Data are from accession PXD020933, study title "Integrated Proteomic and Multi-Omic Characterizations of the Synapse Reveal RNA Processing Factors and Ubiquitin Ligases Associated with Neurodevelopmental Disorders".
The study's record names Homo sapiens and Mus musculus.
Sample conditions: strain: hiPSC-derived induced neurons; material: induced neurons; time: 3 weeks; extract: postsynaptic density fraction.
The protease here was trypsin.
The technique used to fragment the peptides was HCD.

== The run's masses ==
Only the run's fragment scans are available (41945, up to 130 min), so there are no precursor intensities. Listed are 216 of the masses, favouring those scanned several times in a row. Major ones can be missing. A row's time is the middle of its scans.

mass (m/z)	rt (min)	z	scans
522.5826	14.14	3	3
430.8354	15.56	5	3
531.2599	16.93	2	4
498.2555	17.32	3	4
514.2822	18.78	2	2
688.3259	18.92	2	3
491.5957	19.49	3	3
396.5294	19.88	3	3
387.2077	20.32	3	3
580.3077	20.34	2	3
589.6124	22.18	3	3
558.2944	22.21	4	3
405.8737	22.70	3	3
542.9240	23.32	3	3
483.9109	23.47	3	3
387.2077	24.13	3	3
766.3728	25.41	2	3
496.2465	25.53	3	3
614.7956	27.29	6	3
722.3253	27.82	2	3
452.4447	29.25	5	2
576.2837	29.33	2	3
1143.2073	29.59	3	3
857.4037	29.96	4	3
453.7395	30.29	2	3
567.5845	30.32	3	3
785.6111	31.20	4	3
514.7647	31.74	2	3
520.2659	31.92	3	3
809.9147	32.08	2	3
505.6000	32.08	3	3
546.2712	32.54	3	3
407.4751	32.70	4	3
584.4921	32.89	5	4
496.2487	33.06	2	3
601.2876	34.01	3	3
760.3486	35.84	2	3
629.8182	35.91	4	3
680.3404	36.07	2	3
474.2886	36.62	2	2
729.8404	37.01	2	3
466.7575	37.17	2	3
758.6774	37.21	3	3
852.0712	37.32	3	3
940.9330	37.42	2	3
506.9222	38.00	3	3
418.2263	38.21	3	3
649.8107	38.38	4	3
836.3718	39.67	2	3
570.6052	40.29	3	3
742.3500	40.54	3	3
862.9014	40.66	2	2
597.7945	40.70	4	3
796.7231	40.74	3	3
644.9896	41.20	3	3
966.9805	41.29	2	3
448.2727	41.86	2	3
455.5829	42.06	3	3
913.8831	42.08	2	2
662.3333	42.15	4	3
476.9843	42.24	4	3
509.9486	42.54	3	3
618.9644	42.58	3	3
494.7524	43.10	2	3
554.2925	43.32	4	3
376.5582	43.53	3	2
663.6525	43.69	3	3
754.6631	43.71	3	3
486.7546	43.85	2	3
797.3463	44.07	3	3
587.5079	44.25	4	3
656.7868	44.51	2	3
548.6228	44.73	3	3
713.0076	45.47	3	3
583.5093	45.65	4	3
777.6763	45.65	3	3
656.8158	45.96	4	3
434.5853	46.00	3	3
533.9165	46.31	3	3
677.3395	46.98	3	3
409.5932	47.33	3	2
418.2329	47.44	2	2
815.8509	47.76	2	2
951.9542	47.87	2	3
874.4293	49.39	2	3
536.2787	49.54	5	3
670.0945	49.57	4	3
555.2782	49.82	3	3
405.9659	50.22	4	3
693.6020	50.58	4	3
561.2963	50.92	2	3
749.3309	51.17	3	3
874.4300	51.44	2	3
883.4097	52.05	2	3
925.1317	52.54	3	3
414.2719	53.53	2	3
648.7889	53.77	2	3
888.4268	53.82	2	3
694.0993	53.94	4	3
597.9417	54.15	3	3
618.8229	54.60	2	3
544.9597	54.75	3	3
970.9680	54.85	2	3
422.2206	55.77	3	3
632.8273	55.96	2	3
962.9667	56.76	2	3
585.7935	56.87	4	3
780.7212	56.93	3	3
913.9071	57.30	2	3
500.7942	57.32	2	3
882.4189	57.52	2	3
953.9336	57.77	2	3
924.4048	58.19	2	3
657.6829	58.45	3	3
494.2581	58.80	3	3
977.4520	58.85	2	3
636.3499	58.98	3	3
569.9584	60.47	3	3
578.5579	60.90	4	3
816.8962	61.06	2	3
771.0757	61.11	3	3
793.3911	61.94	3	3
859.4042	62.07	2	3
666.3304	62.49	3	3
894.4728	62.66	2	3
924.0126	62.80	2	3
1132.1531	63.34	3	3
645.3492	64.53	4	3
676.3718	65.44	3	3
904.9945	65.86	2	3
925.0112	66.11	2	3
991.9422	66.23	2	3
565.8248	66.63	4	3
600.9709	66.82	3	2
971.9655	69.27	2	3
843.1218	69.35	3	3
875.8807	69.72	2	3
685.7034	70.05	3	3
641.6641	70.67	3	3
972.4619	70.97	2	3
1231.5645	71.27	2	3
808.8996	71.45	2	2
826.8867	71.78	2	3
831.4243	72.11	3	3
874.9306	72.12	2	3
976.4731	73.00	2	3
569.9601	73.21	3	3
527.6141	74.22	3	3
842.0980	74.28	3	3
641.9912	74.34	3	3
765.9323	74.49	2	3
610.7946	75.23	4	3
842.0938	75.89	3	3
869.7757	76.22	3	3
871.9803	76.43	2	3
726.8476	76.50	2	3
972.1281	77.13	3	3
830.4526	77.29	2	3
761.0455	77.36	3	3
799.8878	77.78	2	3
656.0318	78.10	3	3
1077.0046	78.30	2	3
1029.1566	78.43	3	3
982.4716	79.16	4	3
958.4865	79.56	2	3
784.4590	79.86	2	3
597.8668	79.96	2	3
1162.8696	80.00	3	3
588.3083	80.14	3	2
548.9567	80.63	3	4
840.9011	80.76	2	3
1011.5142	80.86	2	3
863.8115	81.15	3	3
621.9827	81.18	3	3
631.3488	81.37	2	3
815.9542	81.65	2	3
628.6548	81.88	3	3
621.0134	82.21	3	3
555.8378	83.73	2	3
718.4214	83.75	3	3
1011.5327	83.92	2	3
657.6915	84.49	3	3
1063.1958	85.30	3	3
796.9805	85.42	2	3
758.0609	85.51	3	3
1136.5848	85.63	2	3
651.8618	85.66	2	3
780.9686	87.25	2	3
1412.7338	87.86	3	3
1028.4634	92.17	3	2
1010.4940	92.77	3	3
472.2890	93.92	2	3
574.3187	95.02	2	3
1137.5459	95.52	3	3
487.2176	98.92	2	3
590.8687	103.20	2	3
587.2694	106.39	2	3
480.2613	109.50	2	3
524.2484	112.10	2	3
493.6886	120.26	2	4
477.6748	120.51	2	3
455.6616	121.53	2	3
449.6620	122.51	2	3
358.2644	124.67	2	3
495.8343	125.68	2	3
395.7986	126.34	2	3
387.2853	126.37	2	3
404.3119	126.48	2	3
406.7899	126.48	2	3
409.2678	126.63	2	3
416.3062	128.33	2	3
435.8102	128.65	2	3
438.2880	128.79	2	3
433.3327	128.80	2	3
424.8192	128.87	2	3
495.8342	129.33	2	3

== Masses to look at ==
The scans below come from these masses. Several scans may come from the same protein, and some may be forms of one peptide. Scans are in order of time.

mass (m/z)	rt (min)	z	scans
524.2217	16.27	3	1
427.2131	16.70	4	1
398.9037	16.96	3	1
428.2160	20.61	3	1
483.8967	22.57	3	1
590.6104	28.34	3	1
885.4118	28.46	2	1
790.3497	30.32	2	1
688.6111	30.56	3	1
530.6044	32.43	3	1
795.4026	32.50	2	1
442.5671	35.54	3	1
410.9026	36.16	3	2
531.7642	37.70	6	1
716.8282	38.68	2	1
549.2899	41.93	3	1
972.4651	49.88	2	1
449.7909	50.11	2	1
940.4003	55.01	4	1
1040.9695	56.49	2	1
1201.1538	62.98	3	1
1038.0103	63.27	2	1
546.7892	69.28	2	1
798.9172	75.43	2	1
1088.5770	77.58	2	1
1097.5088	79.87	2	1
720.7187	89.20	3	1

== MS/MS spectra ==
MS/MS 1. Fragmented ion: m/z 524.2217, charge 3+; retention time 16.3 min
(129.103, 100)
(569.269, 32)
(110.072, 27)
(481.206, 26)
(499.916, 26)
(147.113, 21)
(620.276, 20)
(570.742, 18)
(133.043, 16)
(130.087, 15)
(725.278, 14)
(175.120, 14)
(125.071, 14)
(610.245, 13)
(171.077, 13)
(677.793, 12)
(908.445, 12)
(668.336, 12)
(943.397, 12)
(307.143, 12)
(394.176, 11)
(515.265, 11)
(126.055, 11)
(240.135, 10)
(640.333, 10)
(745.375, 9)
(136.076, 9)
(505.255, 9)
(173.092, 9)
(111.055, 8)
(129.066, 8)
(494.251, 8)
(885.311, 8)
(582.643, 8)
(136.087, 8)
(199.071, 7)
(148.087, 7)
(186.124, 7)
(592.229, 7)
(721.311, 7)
ID: ESDVRVC(cam)DESSC(cam)K, 0.99
Labelled peaks: y1-H2O = 129.10; b5-H2O = 569.27; y4 = 481.21; y1 = 147.11; y10++ = 620.28; y9++ = 570.74; immonium C(cam) = 133.04; y1-NH3 = 130.09; y6 = 725.28; y5 = 610.25; y11++ = 677.79; b6-H2O = 668.34; b8-H2O = 943.40; y2 = 307.14; y3 = 394.18; y7 = 885.31; b2-H2O = 199.07; y12++ = 721.31

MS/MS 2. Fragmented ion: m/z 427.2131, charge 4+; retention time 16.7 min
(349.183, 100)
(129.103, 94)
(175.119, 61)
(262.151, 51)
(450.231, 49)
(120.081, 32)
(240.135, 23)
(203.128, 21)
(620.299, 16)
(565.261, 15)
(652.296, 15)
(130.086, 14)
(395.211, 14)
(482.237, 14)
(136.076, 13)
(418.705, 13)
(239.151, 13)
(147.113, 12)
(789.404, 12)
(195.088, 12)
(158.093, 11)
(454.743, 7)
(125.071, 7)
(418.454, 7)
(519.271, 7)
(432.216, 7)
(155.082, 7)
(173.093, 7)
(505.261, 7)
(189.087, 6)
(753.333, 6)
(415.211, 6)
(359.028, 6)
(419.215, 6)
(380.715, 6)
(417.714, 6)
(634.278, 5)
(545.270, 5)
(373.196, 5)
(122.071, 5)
ID: QKQNLGHFTSDTSSR, 0.99
Labelled peaks: y3 = 349.18; y1 = 175.12; y2 = 262.15; y4 = 450.23; b2-H2O++ = 120.08; b2-NH3 = 240.14; b11-NH3++ = 620.30; y5 = 565.26; y6 = 652.30; b7-NH3++ = 395.21; b13+++ = 482.24; b2-H2O = 239.15; b7-NH3 = 789.40; internal GH = 195.09; y1-NH3 = 158.09; b9-NH3++ = 519.27; y4-H2O = 432.22; internal TS = 189.09; y7 = 753.33; y6-H2O = 634.28

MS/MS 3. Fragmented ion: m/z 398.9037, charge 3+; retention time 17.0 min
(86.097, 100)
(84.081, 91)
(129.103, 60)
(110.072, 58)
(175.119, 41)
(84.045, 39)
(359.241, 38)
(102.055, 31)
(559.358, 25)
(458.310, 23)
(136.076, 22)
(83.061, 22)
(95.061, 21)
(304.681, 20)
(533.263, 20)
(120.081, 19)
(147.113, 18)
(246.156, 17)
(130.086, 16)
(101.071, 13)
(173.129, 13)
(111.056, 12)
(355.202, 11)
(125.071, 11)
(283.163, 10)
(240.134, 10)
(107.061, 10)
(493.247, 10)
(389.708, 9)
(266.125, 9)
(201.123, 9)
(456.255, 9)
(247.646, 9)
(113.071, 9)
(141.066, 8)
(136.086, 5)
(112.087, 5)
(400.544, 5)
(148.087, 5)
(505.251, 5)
ID: HQKEITVIAR, 0.99
Labelled peaks: immonium L/I = 86.10; immonium K-NH3 = 84.08; immonium H = 110.07; y1 = 175.12; immonium E-H2O = 84.05; y3 = 359.24; immonium E = 102.06; y5 = 559.36; y4 = 458.31; y2 = 246.16; immonium Q = 101.07; b2 = 266.13; immonium R-NH3 = 112.09; b4-H2O = 505.25

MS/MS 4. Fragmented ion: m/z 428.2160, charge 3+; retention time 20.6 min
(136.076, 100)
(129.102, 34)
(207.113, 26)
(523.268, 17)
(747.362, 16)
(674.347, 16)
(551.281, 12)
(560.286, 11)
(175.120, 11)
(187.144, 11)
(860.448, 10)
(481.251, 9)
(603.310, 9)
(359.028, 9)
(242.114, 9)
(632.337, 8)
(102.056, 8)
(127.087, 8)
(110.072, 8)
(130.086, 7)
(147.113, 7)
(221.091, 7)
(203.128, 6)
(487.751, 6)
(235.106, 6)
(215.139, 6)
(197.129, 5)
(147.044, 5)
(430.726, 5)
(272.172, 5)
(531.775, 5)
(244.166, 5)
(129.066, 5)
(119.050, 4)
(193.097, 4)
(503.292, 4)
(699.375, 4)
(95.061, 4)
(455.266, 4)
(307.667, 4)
ID: YGTTLDEEKAR, 0.99
Labelled peaks: immonium Y = 136.08; y9-NH3++ = 523.27; y6 = 747.36; y10-H2O++ = 551.28; y10++ = 560.29; y1 = 175.12; internal TL-CO = 187.14; y7 = 860.45; y8++ = 481.25; y5 = 632.34; immonium E = 102.06; b2 = 221.09; internal TL = 215.14; internal TL-H2O = 197.13; y7++ = 430.73; y9++ = 531.78; a2 = 193.10; y4 = 503.29; y5-H2O++ = 307.67

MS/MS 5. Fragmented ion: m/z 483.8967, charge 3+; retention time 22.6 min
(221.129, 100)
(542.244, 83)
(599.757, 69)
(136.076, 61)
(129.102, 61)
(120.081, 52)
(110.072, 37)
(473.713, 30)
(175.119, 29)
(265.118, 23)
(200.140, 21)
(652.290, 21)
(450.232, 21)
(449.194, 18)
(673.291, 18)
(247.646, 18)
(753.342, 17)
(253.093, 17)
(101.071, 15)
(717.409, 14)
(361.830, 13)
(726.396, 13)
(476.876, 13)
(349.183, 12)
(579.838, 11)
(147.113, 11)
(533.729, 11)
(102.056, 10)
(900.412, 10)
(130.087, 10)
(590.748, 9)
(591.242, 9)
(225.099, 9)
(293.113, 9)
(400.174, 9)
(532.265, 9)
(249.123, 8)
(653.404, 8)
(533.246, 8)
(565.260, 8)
Relative to scan 2, the neutral mass is about 256.16 Da lighter. The peaks in common include scan 2's y1, y3, y4, y5, y6 and y7.
ID: QNLGHFTSDTSSR, 0.99
Labelled peaks: b10-H2O++ = 542.24; immonium F = 120.08; immonium H = 110.07; y1 = 175.12; y6 = 652.29; y4 = 450.23; y7 = 753.34; a1 = 101.07; y3 = 349.18; y8 = 900.41; b2-H2O = 225.10; b5-H2O = 532.27; b5-NH3 = 533.25; y5 = 565.26

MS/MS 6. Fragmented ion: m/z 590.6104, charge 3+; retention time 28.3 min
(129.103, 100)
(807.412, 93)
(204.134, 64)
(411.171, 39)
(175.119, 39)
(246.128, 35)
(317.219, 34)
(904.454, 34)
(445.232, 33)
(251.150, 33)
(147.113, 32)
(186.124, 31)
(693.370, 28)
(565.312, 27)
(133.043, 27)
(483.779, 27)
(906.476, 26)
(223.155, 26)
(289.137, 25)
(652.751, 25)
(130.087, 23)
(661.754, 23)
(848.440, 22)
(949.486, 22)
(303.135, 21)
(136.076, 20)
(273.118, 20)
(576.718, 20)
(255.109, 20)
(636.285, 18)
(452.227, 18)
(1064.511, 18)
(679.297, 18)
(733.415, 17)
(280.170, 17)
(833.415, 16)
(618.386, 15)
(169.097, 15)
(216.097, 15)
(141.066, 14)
ID: HLGHC(cam)TDTDDTSLLGK, 0.99
Labelled peaks: y1-H2O = 129.10; y2 = 204.13; b7++ = 411.17; y3 = 317.22; b4 = 445.23; b2 = 251.15; y1 = 147.11; y2-H2O = 186.12; immonium C(cam) = 133.04; a2 = 223.16; y1-NH3 = 130.09; b12-H2O++ = 661.75; y8 = 848.44; y9 = 949.49; b5++ = 303.14; b10++ = 576.72; y10 = 1064.51; y7 = 733.42; y6 = 618.39
Further peaks fit a co-eluting peptide: GTNVNQLNYR (2+, m/z 589.80): y1 = 175.12; b3 = 273.12; y3 = 452.23; y4 = 565.31; y5 = 693.37; y6 = 807.41; y7 = 906.48

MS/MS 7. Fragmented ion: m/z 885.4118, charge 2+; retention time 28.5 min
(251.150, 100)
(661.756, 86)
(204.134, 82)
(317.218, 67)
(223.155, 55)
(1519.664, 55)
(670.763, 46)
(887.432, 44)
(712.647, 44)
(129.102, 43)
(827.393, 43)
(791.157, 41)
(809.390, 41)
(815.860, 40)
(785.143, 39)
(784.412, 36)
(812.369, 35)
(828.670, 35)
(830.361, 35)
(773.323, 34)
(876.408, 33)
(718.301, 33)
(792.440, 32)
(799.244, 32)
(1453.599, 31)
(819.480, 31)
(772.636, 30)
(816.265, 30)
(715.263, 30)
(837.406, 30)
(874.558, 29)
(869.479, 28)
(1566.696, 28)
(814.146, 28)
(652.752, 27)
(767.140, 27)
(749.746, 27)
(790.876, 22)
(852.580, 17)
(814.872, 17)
The same neutral mass as scan 6, in a different charge state and at about the same time. Recurring here: scan 6's b2, y2 and y3.
ID: HLGHC(cam)TDTDDTSLLGK, 0.90
Labelled peaks: b2 = 251.15; b12-H2O++ = 661.76; y2 = 204.13; y3 = 317.22; a2 = 223.16; y14 = 1519.66; b12++ = 670.76; y1-H2O = 129.10; precursor-H2O++ = 876.41; b13-H2O++ = 718.30; b13 = 1453.60; b14 = 1566.70

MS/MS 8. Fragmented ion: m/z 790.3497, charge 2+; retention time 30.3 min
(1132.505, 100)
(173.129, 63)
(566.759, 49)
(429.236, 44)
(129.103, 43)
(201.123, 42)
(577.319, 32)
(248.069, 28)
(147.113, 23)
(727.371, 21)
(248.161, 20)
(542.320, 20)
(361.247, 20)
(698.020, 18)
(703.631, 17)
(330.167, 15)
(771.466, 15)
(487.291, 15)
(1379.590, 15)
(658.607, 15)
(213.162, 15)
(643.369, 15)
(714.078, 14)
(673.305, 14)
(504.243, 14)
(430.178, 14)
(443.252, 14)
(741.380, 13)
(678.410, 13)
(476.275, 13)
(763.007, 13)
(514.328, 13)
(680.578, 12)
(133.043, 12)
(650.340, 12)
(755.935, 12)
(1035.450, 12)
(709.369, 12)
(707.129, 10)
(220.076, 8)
ID: SISC(cam)PSC(cam)NGLADGNK, 0.90
Labelled peaks: y11 = 1132.51; a2 = 173.13; y11++ = 566.76; y1-H2O = 129.10; b2 = 201.12; y1 = 147.11; y13 = 1379.59; y5 = 504.24; b4-H2O = 430.18; immonium C(cam) = 133.04; y10 = 1035.45

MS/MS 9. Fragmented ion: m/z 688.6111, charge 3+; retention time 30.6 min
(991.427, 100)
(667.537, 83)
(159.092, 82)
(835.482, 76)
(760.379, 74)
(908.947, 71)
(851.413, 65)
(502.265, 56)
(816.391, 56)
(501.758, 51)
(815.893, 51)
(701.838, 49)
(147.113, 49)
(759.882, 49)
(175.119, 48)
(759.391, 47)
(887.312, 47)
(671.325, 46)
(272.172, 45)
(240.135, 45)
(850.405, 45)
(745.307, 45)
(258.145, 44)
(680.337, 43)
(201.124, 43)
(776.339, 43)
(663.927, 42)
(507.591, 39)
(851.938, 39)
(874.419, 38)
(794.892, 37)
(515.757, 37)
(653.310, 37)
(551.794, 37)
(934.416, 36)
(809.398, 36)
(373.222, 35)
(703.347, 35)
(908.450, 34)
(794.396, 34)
ID: GEC(cam)HC(cam)SVGWGGTNC(cam)ETPR, 0.90
Labelled peaks: y9 = 991.43; immonium W = 159.09; y4 = 502.27; y1 = 175.12; b8 = 887.31; y2 = 272.17; y6 = 776.34; y8 = 934.42; y3 = 373.22

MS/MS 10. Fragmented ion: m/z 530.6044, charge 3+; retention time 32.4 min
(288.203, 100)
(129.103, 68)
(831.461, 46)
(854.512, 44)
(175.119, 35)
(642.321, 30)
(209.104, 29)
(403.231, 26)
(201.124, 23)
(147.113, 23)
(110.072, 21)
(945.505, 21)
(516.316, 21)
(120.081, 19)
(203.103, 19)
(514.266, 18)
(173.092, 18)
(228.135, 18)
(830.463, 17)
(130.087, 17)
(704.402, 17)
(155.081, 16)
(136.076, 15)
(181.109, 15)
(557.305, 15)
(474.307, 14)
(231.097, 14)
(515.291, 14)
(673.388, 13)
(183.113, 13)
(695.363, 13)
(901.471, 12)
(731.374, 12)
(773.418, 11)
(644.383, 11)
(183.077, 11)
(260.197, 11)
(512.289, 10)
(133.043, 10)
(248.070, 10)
ID: EASC(cam)IKQEQIDIR, 0.99
Labelled peaks: y2 = 288.20; y1 = 175.12; y3 = 403.23; y4 = 516.32; internal KQEQ = 514.27; a2 = 173.09; y8++ = 515.29; y11++ = 695.36; y7 = 901.47; y6 = 773.42; b2-H2O = 183.08; immonium C(cam) = 133.04

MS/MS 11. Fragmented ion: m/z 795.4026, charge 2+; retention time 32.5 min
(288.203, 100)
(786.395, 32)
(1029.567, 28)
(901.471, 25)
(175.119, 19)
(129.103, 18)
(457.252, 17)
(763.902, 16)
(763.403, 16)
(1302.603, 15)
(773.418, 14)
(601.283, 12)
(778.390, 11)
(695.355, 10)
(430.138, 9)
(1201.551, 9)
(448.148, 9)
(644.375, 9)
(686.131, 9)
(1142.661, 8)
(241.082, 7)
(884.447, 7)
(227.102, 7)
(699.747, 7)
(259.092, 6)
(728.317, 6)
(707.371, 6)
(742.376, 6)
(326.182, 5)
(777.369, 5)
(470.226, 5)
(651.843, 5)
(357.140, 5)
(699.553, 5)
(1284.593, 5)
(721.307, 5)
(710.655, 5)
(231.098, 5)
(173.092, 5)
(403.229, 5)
The same neutral mass as scan 10, in a different charge state and at about the same time. Recurring here: scan 10's y1, y2, y3, y6, y7 and y11++.
ID: EASC(cam)IKQEQIDIR, 0.99
Labelled peaks: y2 = 288.20; precursor-H2O++ = 786.40; y8 = 1029.57; y7 = 901.47; y1 = 175.12; b11 = 1302.60; y6 = 773.42; y11++ = 695.36; b4-H2O = 430.14; b4 = 448.15; y5 = 644.38; y9 = 1142.66; y7-NH3 = 884.45; y10++ = 651.84; b11-H2O = 1284.59; a2 = 173.09; y3 = 403.23

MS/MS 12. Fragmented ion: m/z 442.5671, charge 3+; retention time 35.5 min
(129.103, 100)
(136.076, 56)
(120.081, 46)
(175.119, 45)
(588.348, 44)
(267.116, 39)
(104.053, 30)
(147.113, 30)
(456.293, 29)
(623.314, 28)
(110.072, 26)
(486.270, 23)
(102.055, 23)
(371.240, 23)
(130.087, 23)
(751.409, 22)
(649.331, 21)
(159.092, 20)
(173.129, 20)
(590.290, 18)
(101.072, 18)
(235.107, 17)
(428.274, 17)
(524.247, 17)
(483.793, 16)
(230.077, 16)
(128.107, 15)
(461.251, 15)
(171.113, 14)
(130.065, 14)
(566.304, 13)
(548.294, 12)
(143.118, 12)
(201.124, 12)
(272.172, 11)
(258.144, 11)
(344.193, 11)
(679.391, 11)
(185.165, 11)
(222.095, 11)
ID: ISHGEVLEWQK, 0.99
Labelled peaks: y1-H2O = 129.10; y1 = 147.11; b6 = 623.31; immonium H = 110.07; immonium E = 102.06; y1-NH3 = 130.09; immonium W = 159.09; a2 = 173.13; y4 = 590.29; immonium Q = 101.07; b5 = 524.25; y3 = 461.25; b2 = 201.12; y2-NH3 = 258.14

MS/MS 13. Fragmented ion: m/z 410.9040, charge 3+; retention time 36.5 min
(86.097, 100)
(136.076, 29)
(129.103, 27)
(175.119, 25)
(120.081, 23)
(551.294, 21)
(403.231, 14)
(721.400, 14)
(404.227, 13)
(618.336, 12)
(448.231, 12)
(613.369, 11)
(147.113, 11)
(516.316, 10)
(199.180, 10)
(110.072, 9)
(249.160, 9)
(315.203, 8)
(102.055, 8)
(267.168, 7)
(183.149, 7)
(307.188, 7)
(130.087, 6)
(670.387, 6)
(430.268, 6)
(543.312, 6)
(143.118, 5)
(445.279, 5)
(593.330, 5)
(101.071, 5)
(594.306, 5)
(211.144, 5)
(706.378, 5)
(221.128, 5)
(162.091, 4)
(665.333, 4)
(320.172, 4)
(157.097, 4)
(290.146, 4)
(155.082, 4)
ID: YRQIGPLIDR, 0.99
Labelled peaks: immonium L/I = 86.10; immonium Y = 136.08; y1 = 175.12; y3 = 403.23; b5 = 618.34; b3 = 448.23; y5 = 613.37; y4 = 516.32; internal PL-CO = 183.15; y5++ = 307.19; y6 = 670.39; immonium Q = 101.07; internal PL = 211.14; b2 = 320.17; y2 = 290.15; internal GP = 155.08

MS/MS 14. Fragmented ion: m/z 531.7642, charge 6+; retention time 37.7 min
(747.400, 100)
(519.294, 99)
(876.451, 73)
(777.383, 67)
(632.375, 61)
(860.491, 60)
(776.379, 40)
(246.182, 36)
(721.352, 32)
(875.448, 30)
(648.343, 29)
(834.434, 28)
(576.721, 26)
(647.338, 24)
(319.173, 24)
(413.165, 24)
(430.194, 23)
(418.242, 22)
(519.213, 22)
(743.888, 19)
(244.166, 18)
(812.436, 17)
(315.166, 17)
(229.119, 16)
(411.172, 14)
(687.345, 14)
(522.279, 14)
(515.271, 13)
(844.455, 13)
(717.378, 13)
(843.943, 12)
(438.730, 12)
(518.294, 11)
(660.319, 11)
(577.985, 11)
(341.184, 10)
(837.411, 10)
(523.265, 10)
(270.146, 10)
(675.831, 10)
ID: HLGHC(cam)TDTDDTSLLGKKDDGLQYRPDVK picked at isotope +1, 0.60 / something unlisted, 0.40
Labelled peaks: y2 = 246.18; b10++ = 576.72; b9++ = 519.21; b7++ = 411.17; y12++ = 717.38; y15+++ = 577.99

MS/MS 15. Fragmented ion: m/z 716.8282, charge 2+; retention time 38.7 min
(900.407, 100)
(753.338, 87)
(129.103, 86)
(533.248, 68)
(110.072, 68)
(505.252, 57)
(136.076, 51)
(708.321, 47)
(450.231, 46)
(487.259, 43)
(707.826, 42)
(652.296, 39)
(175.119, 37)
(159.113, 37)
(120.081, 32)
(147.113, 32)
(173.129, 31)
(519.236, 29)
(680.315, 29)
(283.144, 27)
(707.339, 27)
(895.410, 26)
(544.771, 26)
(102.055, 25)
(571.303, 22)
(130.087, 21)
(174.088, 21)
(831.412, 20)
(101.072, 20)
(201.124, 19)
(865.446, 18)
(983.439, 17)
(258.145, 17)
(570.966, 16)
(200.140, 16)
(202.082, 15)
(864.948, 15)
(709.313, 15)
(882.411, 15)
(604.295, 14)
Relative to scan 5, this peptide measures about 17.03 Da lighter. Recurring here: that scan's y1, y4, y6, y7 and y8.
ID: (pyro)-QNLGHFTSDTSSR, 0.99
Labelled peaks: y8 = 900.41; y7 = 753.34; b5 = 533.25; immonium H = 110.07; a5 = 505.25; precursor-NH3++ = 708.32; y4 = 450.23; precursor-H2O++ = 707.83; y6 = 652.30; y1 = 175.12; immonium F = 120.08; y9++ = 519.24; b6 = 680.32; immonium Q = 101.07; y11++ = 604.30

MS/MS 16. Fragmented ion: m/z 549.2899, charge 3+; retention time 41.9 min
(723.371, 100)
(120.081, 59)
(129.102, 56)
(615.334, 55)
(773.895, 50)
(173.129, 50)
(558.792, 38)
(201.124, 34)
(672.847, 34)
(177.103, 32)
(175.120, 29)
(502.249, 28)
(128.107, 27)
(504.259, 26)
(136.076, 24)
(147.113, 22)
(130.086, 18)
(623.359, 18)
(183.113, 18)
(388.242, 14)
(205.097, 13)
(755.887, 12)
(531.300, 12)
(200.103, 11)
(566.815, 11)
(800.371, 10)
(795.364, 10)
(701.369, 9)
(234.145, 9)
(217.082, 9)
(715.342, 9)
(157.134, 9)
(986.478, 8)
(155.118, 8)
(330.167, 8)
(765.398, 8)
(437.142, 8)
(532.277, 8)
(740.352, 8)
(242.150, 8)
ID: VTTDIISVANEDGRR, 0.99
Labelled peaks: y13++ = 723.37; y11++ = 615.33; y14++ = 773.90; a2 = 173.13; y10++ = 558.79; b2 = 201.12; y12++ = 672.85; y1 = 175.12; y9++ = 502.25; b2-H2O = 183.11; y3 = 388.24; y7-NH3 = 800.37; internal TD = 217.08; internal TDI = 330.17

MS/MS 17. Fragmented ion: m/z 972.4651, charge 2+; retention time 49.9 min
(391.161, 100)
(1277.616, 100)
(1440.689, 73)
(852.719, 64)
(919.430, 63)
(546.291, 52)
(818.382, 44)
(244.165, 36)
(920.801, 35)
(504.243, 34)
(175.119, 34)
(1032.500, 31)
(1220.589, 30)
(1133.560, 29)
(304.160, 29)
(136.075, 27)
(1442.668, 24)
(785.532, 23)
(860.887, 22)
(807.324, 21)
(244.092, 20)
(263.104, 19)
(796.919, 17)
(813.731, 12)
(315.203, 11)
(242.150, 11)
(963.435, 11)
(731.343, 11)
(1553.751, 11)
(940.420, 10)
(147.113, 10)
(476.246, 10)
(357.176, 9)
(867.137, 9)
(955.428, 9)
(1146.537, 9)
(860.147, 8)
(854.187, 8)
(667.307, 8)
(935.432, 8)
ID: FDQLYGSTITSC(cam)QQAPK, 0.99
Labelled peaks: b3 = 391.16; y12 = 1277.62; y13 = 1440.69; y8 = 919.43; y7 = 818.38; y2 = 244.17; b4 = 504.24; y9 = 1032.50; y11 = 1220.59; y10 = 1133.56; immonium Y = 136.08; internal DQ = 244.09; b2 = 263.10; y3 = 315.20; internal QL = 242.15; y6 = 731.34; y14 = 1553.75; y1 = 147.11; internal DQL = 357.18; b5 = 667.31

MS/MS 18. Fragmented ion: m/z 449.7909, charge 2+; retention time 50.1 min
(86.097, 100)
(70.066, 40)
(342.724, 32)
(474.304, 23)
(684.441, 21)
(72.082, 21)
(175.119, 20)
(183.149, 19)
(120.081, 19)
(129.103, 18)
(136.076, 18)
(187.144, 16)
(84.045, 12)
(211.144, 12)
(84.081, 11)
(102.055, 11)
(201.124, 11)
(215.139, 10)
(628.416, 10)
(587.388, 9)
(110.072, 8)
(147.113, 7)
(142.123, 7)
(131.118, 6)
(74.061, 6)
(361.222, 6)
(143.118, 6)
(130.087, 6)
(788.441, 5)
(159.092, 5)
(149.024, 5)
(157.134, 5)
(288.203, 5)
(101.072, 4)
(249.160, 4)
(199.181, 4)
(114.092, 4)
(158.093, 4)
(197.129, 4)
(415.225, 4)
ID: LTPLLSVR, 0.85 / something unlisted, 0.15
Labelled peaks: immonium L/I = 86.10; immonium P = 70.07; y6++ = 342.72; y4 = 474.30; y6 = 684.44; immonium V = 72.08; y1 = 175.12; internal PL-CO = 183.15; a2 = 187.14; internal PL = 211.14; internal LS = 201.12; b2 = 215.14; y5 = 587.39; immonium T = 74.06; y3 = 361.22; y1-NH3 = 158.09; b2-H2O = 197.13

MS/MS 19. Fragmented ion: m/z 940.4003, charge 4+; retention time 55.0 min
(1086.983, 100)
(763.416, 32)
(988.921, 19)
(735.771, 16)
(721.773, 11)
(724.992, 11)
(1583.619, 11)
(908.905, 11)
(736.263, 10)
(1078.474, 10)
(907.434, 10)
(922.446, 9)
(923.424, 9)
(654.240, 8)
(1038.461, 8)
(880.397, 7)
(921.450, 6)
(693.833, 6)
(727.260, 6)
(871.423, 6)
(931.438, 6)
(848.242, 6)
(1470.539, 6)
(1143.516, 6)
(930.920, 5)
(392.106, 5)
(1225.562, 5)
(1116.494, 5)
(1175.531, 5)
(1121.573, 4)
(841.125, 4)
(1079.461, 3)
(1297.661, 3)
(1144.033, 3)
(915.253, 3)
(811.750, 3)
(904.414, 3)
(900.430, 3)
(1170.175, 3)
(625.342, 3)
ID: C(cam)AC(cam)QFQC(cam)HTNYIPVC(cam)GSNGDTYQNEC(cam)FLRR picked at isotope +3, 0.90
Labelled peaks: y18++ = 1086.98; y16++ = 988.92; b11++ = 735.77; y18+++ = 724.99; b12 = 1583.62; y15++ = 908.91; y18-NH3++ = 1078.47; b10++ = 654.24; y17++ = 1038.46; y14++ = 880.40; y10++ = 693.83; b11-NH3++ = 727.26; b11 = 1470.54; y19++ = 1143.52; b3 = 392.11

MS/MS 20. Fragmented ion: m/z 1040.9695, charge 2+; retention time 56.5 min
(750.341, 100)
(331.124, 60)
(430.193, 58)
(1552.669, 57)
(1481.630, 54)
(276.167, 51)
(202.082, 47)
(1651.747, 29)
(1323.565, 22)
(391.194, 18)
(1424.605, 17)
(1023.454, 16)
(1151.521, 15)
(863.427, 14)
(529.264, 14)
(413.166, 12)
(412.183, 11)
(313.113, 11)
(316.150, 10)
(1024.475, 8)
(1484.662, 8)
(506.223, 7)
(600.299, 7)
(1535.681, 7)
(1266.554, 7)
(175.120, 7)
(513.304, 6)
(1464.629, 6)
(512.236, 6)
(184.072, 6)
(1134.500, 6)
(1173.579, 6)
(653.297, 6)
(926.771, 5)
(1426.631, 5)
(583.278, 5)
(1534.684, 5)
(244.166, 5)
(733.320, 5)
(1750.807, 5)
ID: NSEVVAGTGDQC(cam)LPFDDTR, 0.99
Labelled peaks: y6 = 750.34; b3 = 331.12; b4 = 430.19; y14 = 1552.67; y13 = 1481.63; y2 = 276.17; b2 = 202.08; y15 = 1651.75; y11 = 1323.57; y3 = 391.19; y12 = 1424.61; y8 = 1023.45; y9 = 1151.52; y7 = 863.43; b5 = 529.26; b4-NH3 = 413.17; b4-H2O = 412.18; b3-H2O = 313.11; internal SEV = 316.15; y4 = 506.22; b6 = 600.30; y10 = 1266.55; y1 = 175.12; b5-NH3 = 512.24; b2-H2O = 184.07; y9-NH3 = 1134.50; b6-NH3 = 583.28; y6-NH3 = 733.32; y16 = 1750.81

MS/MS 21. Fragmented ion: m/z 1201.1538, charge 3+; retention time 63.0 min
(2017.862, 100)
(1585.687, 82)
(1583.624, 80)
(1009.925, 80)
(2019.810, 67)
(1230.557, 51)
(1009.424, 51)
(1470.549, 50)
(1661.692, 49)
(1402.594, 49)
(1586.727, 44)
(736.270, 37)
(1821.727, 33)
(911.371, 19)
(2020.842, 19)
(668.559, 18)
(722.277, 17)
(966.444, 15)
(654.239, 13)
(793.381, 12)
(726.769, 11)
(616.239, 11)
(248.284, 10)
ID: C(cam)AC(cam)QFQC(cam)HTNYIPVC(cam)GSN(deam)GDTYQNEC(cam)FLR picked at isotope +1, 0.90
Labelled peaks: y17 = 2017.86; b12 = 1583.62; y17++ iso1 = 1009.93; y9 = 1230.56; y17++ = 1009.42; b11 = 1470.55; y14 = 1661.69; y11 = 1402.59; y15 = 1821.73; y15++ = 911.37; y7 = 966.44; b10++ = 654.24; b11-H2O++ = 726.77; internal PVC(cam)GSN(deam) = 616.24

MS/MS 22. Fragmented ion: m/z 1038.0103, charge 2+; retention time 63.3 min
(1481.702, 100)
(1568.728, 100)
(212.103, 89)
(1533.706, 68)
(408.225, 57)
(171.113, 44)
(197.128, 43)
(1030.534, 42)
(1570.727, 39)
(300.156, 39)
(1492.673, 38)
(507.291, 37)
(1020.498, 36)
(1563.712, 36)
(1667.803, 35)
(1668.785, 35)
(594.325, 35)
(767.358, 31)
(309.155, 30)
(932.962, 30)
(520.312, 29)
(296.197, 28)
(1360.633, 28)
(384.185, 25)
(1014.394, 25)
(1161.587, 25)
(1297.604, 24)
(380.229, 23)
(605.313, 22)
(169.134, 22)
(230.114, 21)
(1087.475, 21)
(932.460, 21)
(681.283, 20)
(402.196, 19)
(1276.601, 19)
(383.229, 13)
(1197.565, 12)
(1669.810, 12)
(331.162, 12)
ID: PNPVVSPSPLTSFASSC(cam)AEK, 0.90
Labelled peaks: y14 = 1481.70; y15 = 1568.73; b2 = 212.10; b4 = 408.23; internal PV = 197.13; b5 = 507.29; y16 = 1667.80; b6 = 594.33; b3 = 309.16; y18++ iso1 = 932.96; internal PVV = 296.20; y12 = 1297.60; a4 = 380.23; internal PV-CO = 169.13; y10 = 1087.48; y18++ = 932.46; y6 = 681.28; internal PVVS = 383.23

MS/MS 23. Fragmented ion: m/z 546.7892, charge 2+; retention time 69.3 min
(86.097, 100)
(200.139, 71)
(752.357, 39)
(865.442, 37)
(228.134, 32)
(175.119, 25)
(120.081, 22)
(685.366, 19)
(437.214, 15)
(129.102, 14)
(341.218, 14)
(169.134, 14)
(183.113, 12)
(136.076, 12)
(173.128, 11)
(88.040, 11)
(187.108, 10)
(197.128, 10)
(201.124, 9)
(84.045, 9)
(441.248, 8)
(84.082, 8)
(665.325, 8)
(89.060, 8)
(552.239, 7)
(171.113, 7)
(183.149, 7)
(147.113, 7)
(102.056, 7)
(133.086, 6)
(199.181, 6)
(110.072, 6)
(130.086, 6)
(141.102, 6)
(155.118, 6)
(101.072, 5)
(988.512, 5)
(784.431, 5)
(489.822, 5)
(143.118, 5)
ID: NLLSLDFDR, 0.99
Labelled peaks: immonium L/I = 86.10; a2 = 200.14; y6 = 752.36; y7 = 865.44; b2 = 228.13; y1 = 175.12; immonium F = 120.08; y3 = 437.21; b3 = 341.22; internal LS-H2O = 183.11; internal LS-CO = 173.13; immonium D = 88.04; internal LS = 201.12; y5 = 665.33; y4 = 552.24

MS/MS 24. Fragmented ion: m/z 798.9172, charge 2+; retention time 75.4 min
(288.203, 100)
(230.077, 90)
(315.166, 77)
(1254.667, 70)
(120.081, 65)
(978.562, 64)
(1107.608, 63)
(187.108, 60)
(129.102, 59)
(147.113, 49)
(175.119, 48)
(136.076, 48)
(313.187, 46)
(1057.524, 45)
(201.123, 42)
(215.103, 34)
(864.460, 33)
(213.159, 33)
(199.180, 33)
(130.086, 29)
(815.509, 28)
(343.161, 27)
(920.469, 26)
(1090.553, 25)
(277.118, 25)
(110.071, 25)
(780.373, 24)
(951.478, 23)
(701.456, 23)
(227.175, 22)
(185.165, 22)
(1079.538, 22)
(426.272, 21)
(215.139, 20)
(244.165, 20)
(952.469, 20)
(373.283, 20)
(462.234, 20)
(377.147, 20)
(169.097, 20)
ID: GGDIFEYNSAGLLIK, 0.99
Labelled peaks: b3 = 230.08; a4 = 315.17; y11 = 1254.67; immonium F = 120.08; y9 = 978.56; y10 = 1107.61; y1-H2O = 129.10; y1 = 147.11; immonium Y = 136.08; y1-NH3 = 130.09; b4 = 343.16; y7 = 701.46; y3 = 373.28

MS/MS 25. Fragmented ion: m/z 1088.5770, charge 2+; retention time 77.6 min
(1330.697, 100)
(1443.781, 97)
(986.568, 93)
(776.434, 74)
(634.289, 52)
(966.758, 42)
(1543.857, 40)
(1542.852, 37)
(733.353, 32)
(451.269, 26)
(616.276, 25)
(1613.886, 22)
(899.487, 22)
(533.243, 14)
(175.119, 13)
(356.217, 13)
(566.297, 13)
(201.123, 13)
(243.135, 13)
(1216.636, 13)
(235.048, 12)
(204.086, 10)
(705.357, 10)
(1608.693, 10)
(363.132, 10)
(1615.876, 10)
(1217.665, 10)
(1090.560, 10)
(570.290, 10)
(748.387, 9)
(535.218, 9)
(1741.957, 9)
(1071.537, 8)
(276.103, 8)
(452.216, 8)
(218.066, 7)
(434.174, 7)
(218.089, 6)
ID: VTSM(ox)QAVINETPLPIDLYR, 0.99
Labelled peaks: y11 = 1330.70; y12 = 1443.78; y8 = 986.57; y6 = 776.43; b6 = 634.29; y13 iso1 = 1543.86; y13 = 1542.85; b7 = 733.35; y3 = 451.27; b6-H2O = 616.28; y14 = 1613.89; y1 = 175.12; y4 = 566.30; b2 = 201.12; a7 = 705.36; internal SM(ox)Q = 363.13; b6-CH4SO = 570.29; y15 = 1741.96; internal M(ox)Q = 276.10; internal SM(ox)QA = 434.17

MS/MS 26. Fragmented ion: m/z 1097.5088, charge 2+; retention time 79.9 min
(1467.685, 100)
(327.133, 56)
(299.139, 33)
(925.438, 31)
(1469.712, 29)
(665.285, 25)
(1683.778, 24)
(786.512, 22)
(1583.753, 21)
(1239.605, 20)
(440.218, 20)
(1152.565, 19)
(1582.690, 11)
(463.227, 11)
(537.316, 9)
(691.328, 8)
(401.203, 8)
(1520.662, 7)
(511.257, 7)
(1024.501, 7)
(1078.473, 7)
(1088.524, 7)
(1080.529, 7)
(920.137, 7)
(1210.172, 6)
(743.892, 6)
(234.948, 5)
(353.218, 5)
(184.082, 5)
ID: YYLATDPMSGAVFLSDSNSR, 0.99
Labelled peaks: y14 = 1467.69; b2 = 327.13; a2 = 299.14; y8 = 925.44; y6 = 665.29; y16 = 1683.78; y12 = 1239.61; b3 = 440.22; y11 = 1152.57; y15 = 1582.69; y4 = 463.23; internal LATD = 401.20; b4 = 511.26; y9 = 1024.50; precursor-H2O++ = 1088.52

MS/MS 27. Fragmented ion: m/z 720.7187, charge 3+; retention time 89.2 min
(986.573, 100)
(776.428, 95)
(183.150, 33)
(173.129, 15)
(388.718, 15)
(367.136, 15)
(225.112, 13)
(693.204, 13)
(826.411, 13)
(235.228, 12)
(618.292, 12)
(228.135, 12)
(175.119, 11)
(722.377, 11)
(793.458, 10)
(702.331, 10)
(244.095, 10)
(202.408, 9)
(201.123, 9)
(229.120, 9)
Relative to scan 25, the neutral mass is about 16.01 Da lighter. The peaks in common include that scan's b2, y1, y6 and y8. Shifted by that mass: that scan's b6 to 618.29.
ID: VTSMQAVINETPLPIDLYR, 0.90
Labelled peaks: y8 = 986.57; y6 = 776.43; a2 = 173.13; y6++ = 388.72; b6 = 618.29; internal IN = 228.14; y1 = 175.12; internal NE = 244.10; b2 = 201.12; internal ID = 229.12

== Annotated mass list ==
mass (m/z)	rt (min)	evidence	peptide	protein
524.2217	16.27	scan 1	ESDVRVC(cam)DESSC(cam)K	TMEFF1
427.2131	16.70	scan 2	QKQNLGHFTSDTSSR	TMEFF1
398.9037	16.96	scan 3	HQKEITVIAR	TMEFF1
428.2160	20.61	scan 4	YGTTLDEEKAR	TENM4
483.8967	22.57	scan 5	QNLGHFTSDTSSR	TMEFF1
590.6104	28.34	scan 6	HLGHC(cam)TDTDDTSLLGK	TMEFF1
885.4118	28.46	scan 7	HLGHC(cam)TDTDDTSLLGK	TMEFF1
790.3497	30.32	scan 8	SISC(cam)PSC(cam)NGLADGNK	TENM4
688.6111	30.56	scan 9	GEC(cam)HC(cam)SVGWGGTNC(cam)ETPR	TENM4
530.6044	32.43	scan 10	EASC(cam)IKQEQIDIR	TMEFF1
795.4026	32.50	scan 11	EASC(cam)IKQEQIDIR	TMEFF1
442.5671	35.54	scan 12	ISHGEVLEWQK	SRRT
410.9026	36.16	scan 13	YRQIGPLIDR	TENM4 (or a close relative)
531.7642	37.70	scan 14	HLGHC(cam)TDTDDTSLLGKKDDGLQYRPDVK picked at isotope +1 (uncertain)	TMEFF1, if the peptide is right
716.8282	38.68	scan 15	(pyro)-QNLGHFTSDTSSR	TMEFF1
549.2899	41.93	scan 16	VTTDIISVANEDGRR	TENM4
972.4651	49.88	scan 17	FDQLYGSTITSC(cam)QQAPK	TENM4
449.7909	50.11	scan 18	LTPLLSVR	SRRT
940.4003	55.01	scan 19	C(cam)AC(cam)QFQC(cam)HTNYIPVC(cam)GSNGDTYQNEC(cam)FLRR picked at isotope +3	TMEFF1
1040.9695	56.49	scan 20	NSEVVAGTGDQC(cam)LPFDDTR	TENM4
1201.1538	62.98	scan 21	C(cam)AC(cam)QFQC(cam)HTNYIPVC(cam)GSN(deam)GDTYQNEC(cam)FLR picked at isotope +1	TMEFF1
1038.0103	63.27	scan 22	PNPVVSPSPLTSFASSC(cam)AEK	TENM4
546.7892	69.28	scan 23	NLLSLDFDR	TENM4
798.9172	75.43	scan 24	GGDIFEYNSAGLLIK	TENM4
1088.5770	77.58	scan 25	VTSM(ox)QAVINETPLPIDLYR	TENM4 (or a close relative)
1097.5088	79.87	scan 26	YYLATDPMSGAVFLSDSNSR	TENM4
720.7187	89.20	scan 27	VTSMQAVINETPLPIDLYR	TENM4 (or a close relative)

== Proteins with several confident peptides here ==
- Scans 1, 2, 3, 5, 6, 7, 10, 11, 15, 19 and 21: 8 peptides of Tomoregulin-1 (TMEFF1, Q8IYR6). These scans cover residues 71-83, 97-126, 131-140, 218-246 and 364-378 of its 380 residues. Scan 14 may belong here too.
- Scans 4, 8, 9, 13, 16, 17, 20, 22, 23, 24, 25, 26 and 27: 12 peptides of Teneurin-4 (TENM4, Q6N022). These scans cover residues 676-693, 1019-1038, 1214-1228, 1281-1300, 1317-1335, 1837-1845, 2057-2066, 2091-2109, 2265-2279, 2539-2555, 2579-2593 and 2679-2689 of its 2769 residues. 2 of the peptides could also come from a close relative.
- Scans 12 and 18: 2 peptides of Serrate RNA effector molecule homolog (SRRT, Q9BXP5). These scans cover residues 654-664 and 670-677 of its 876 residues.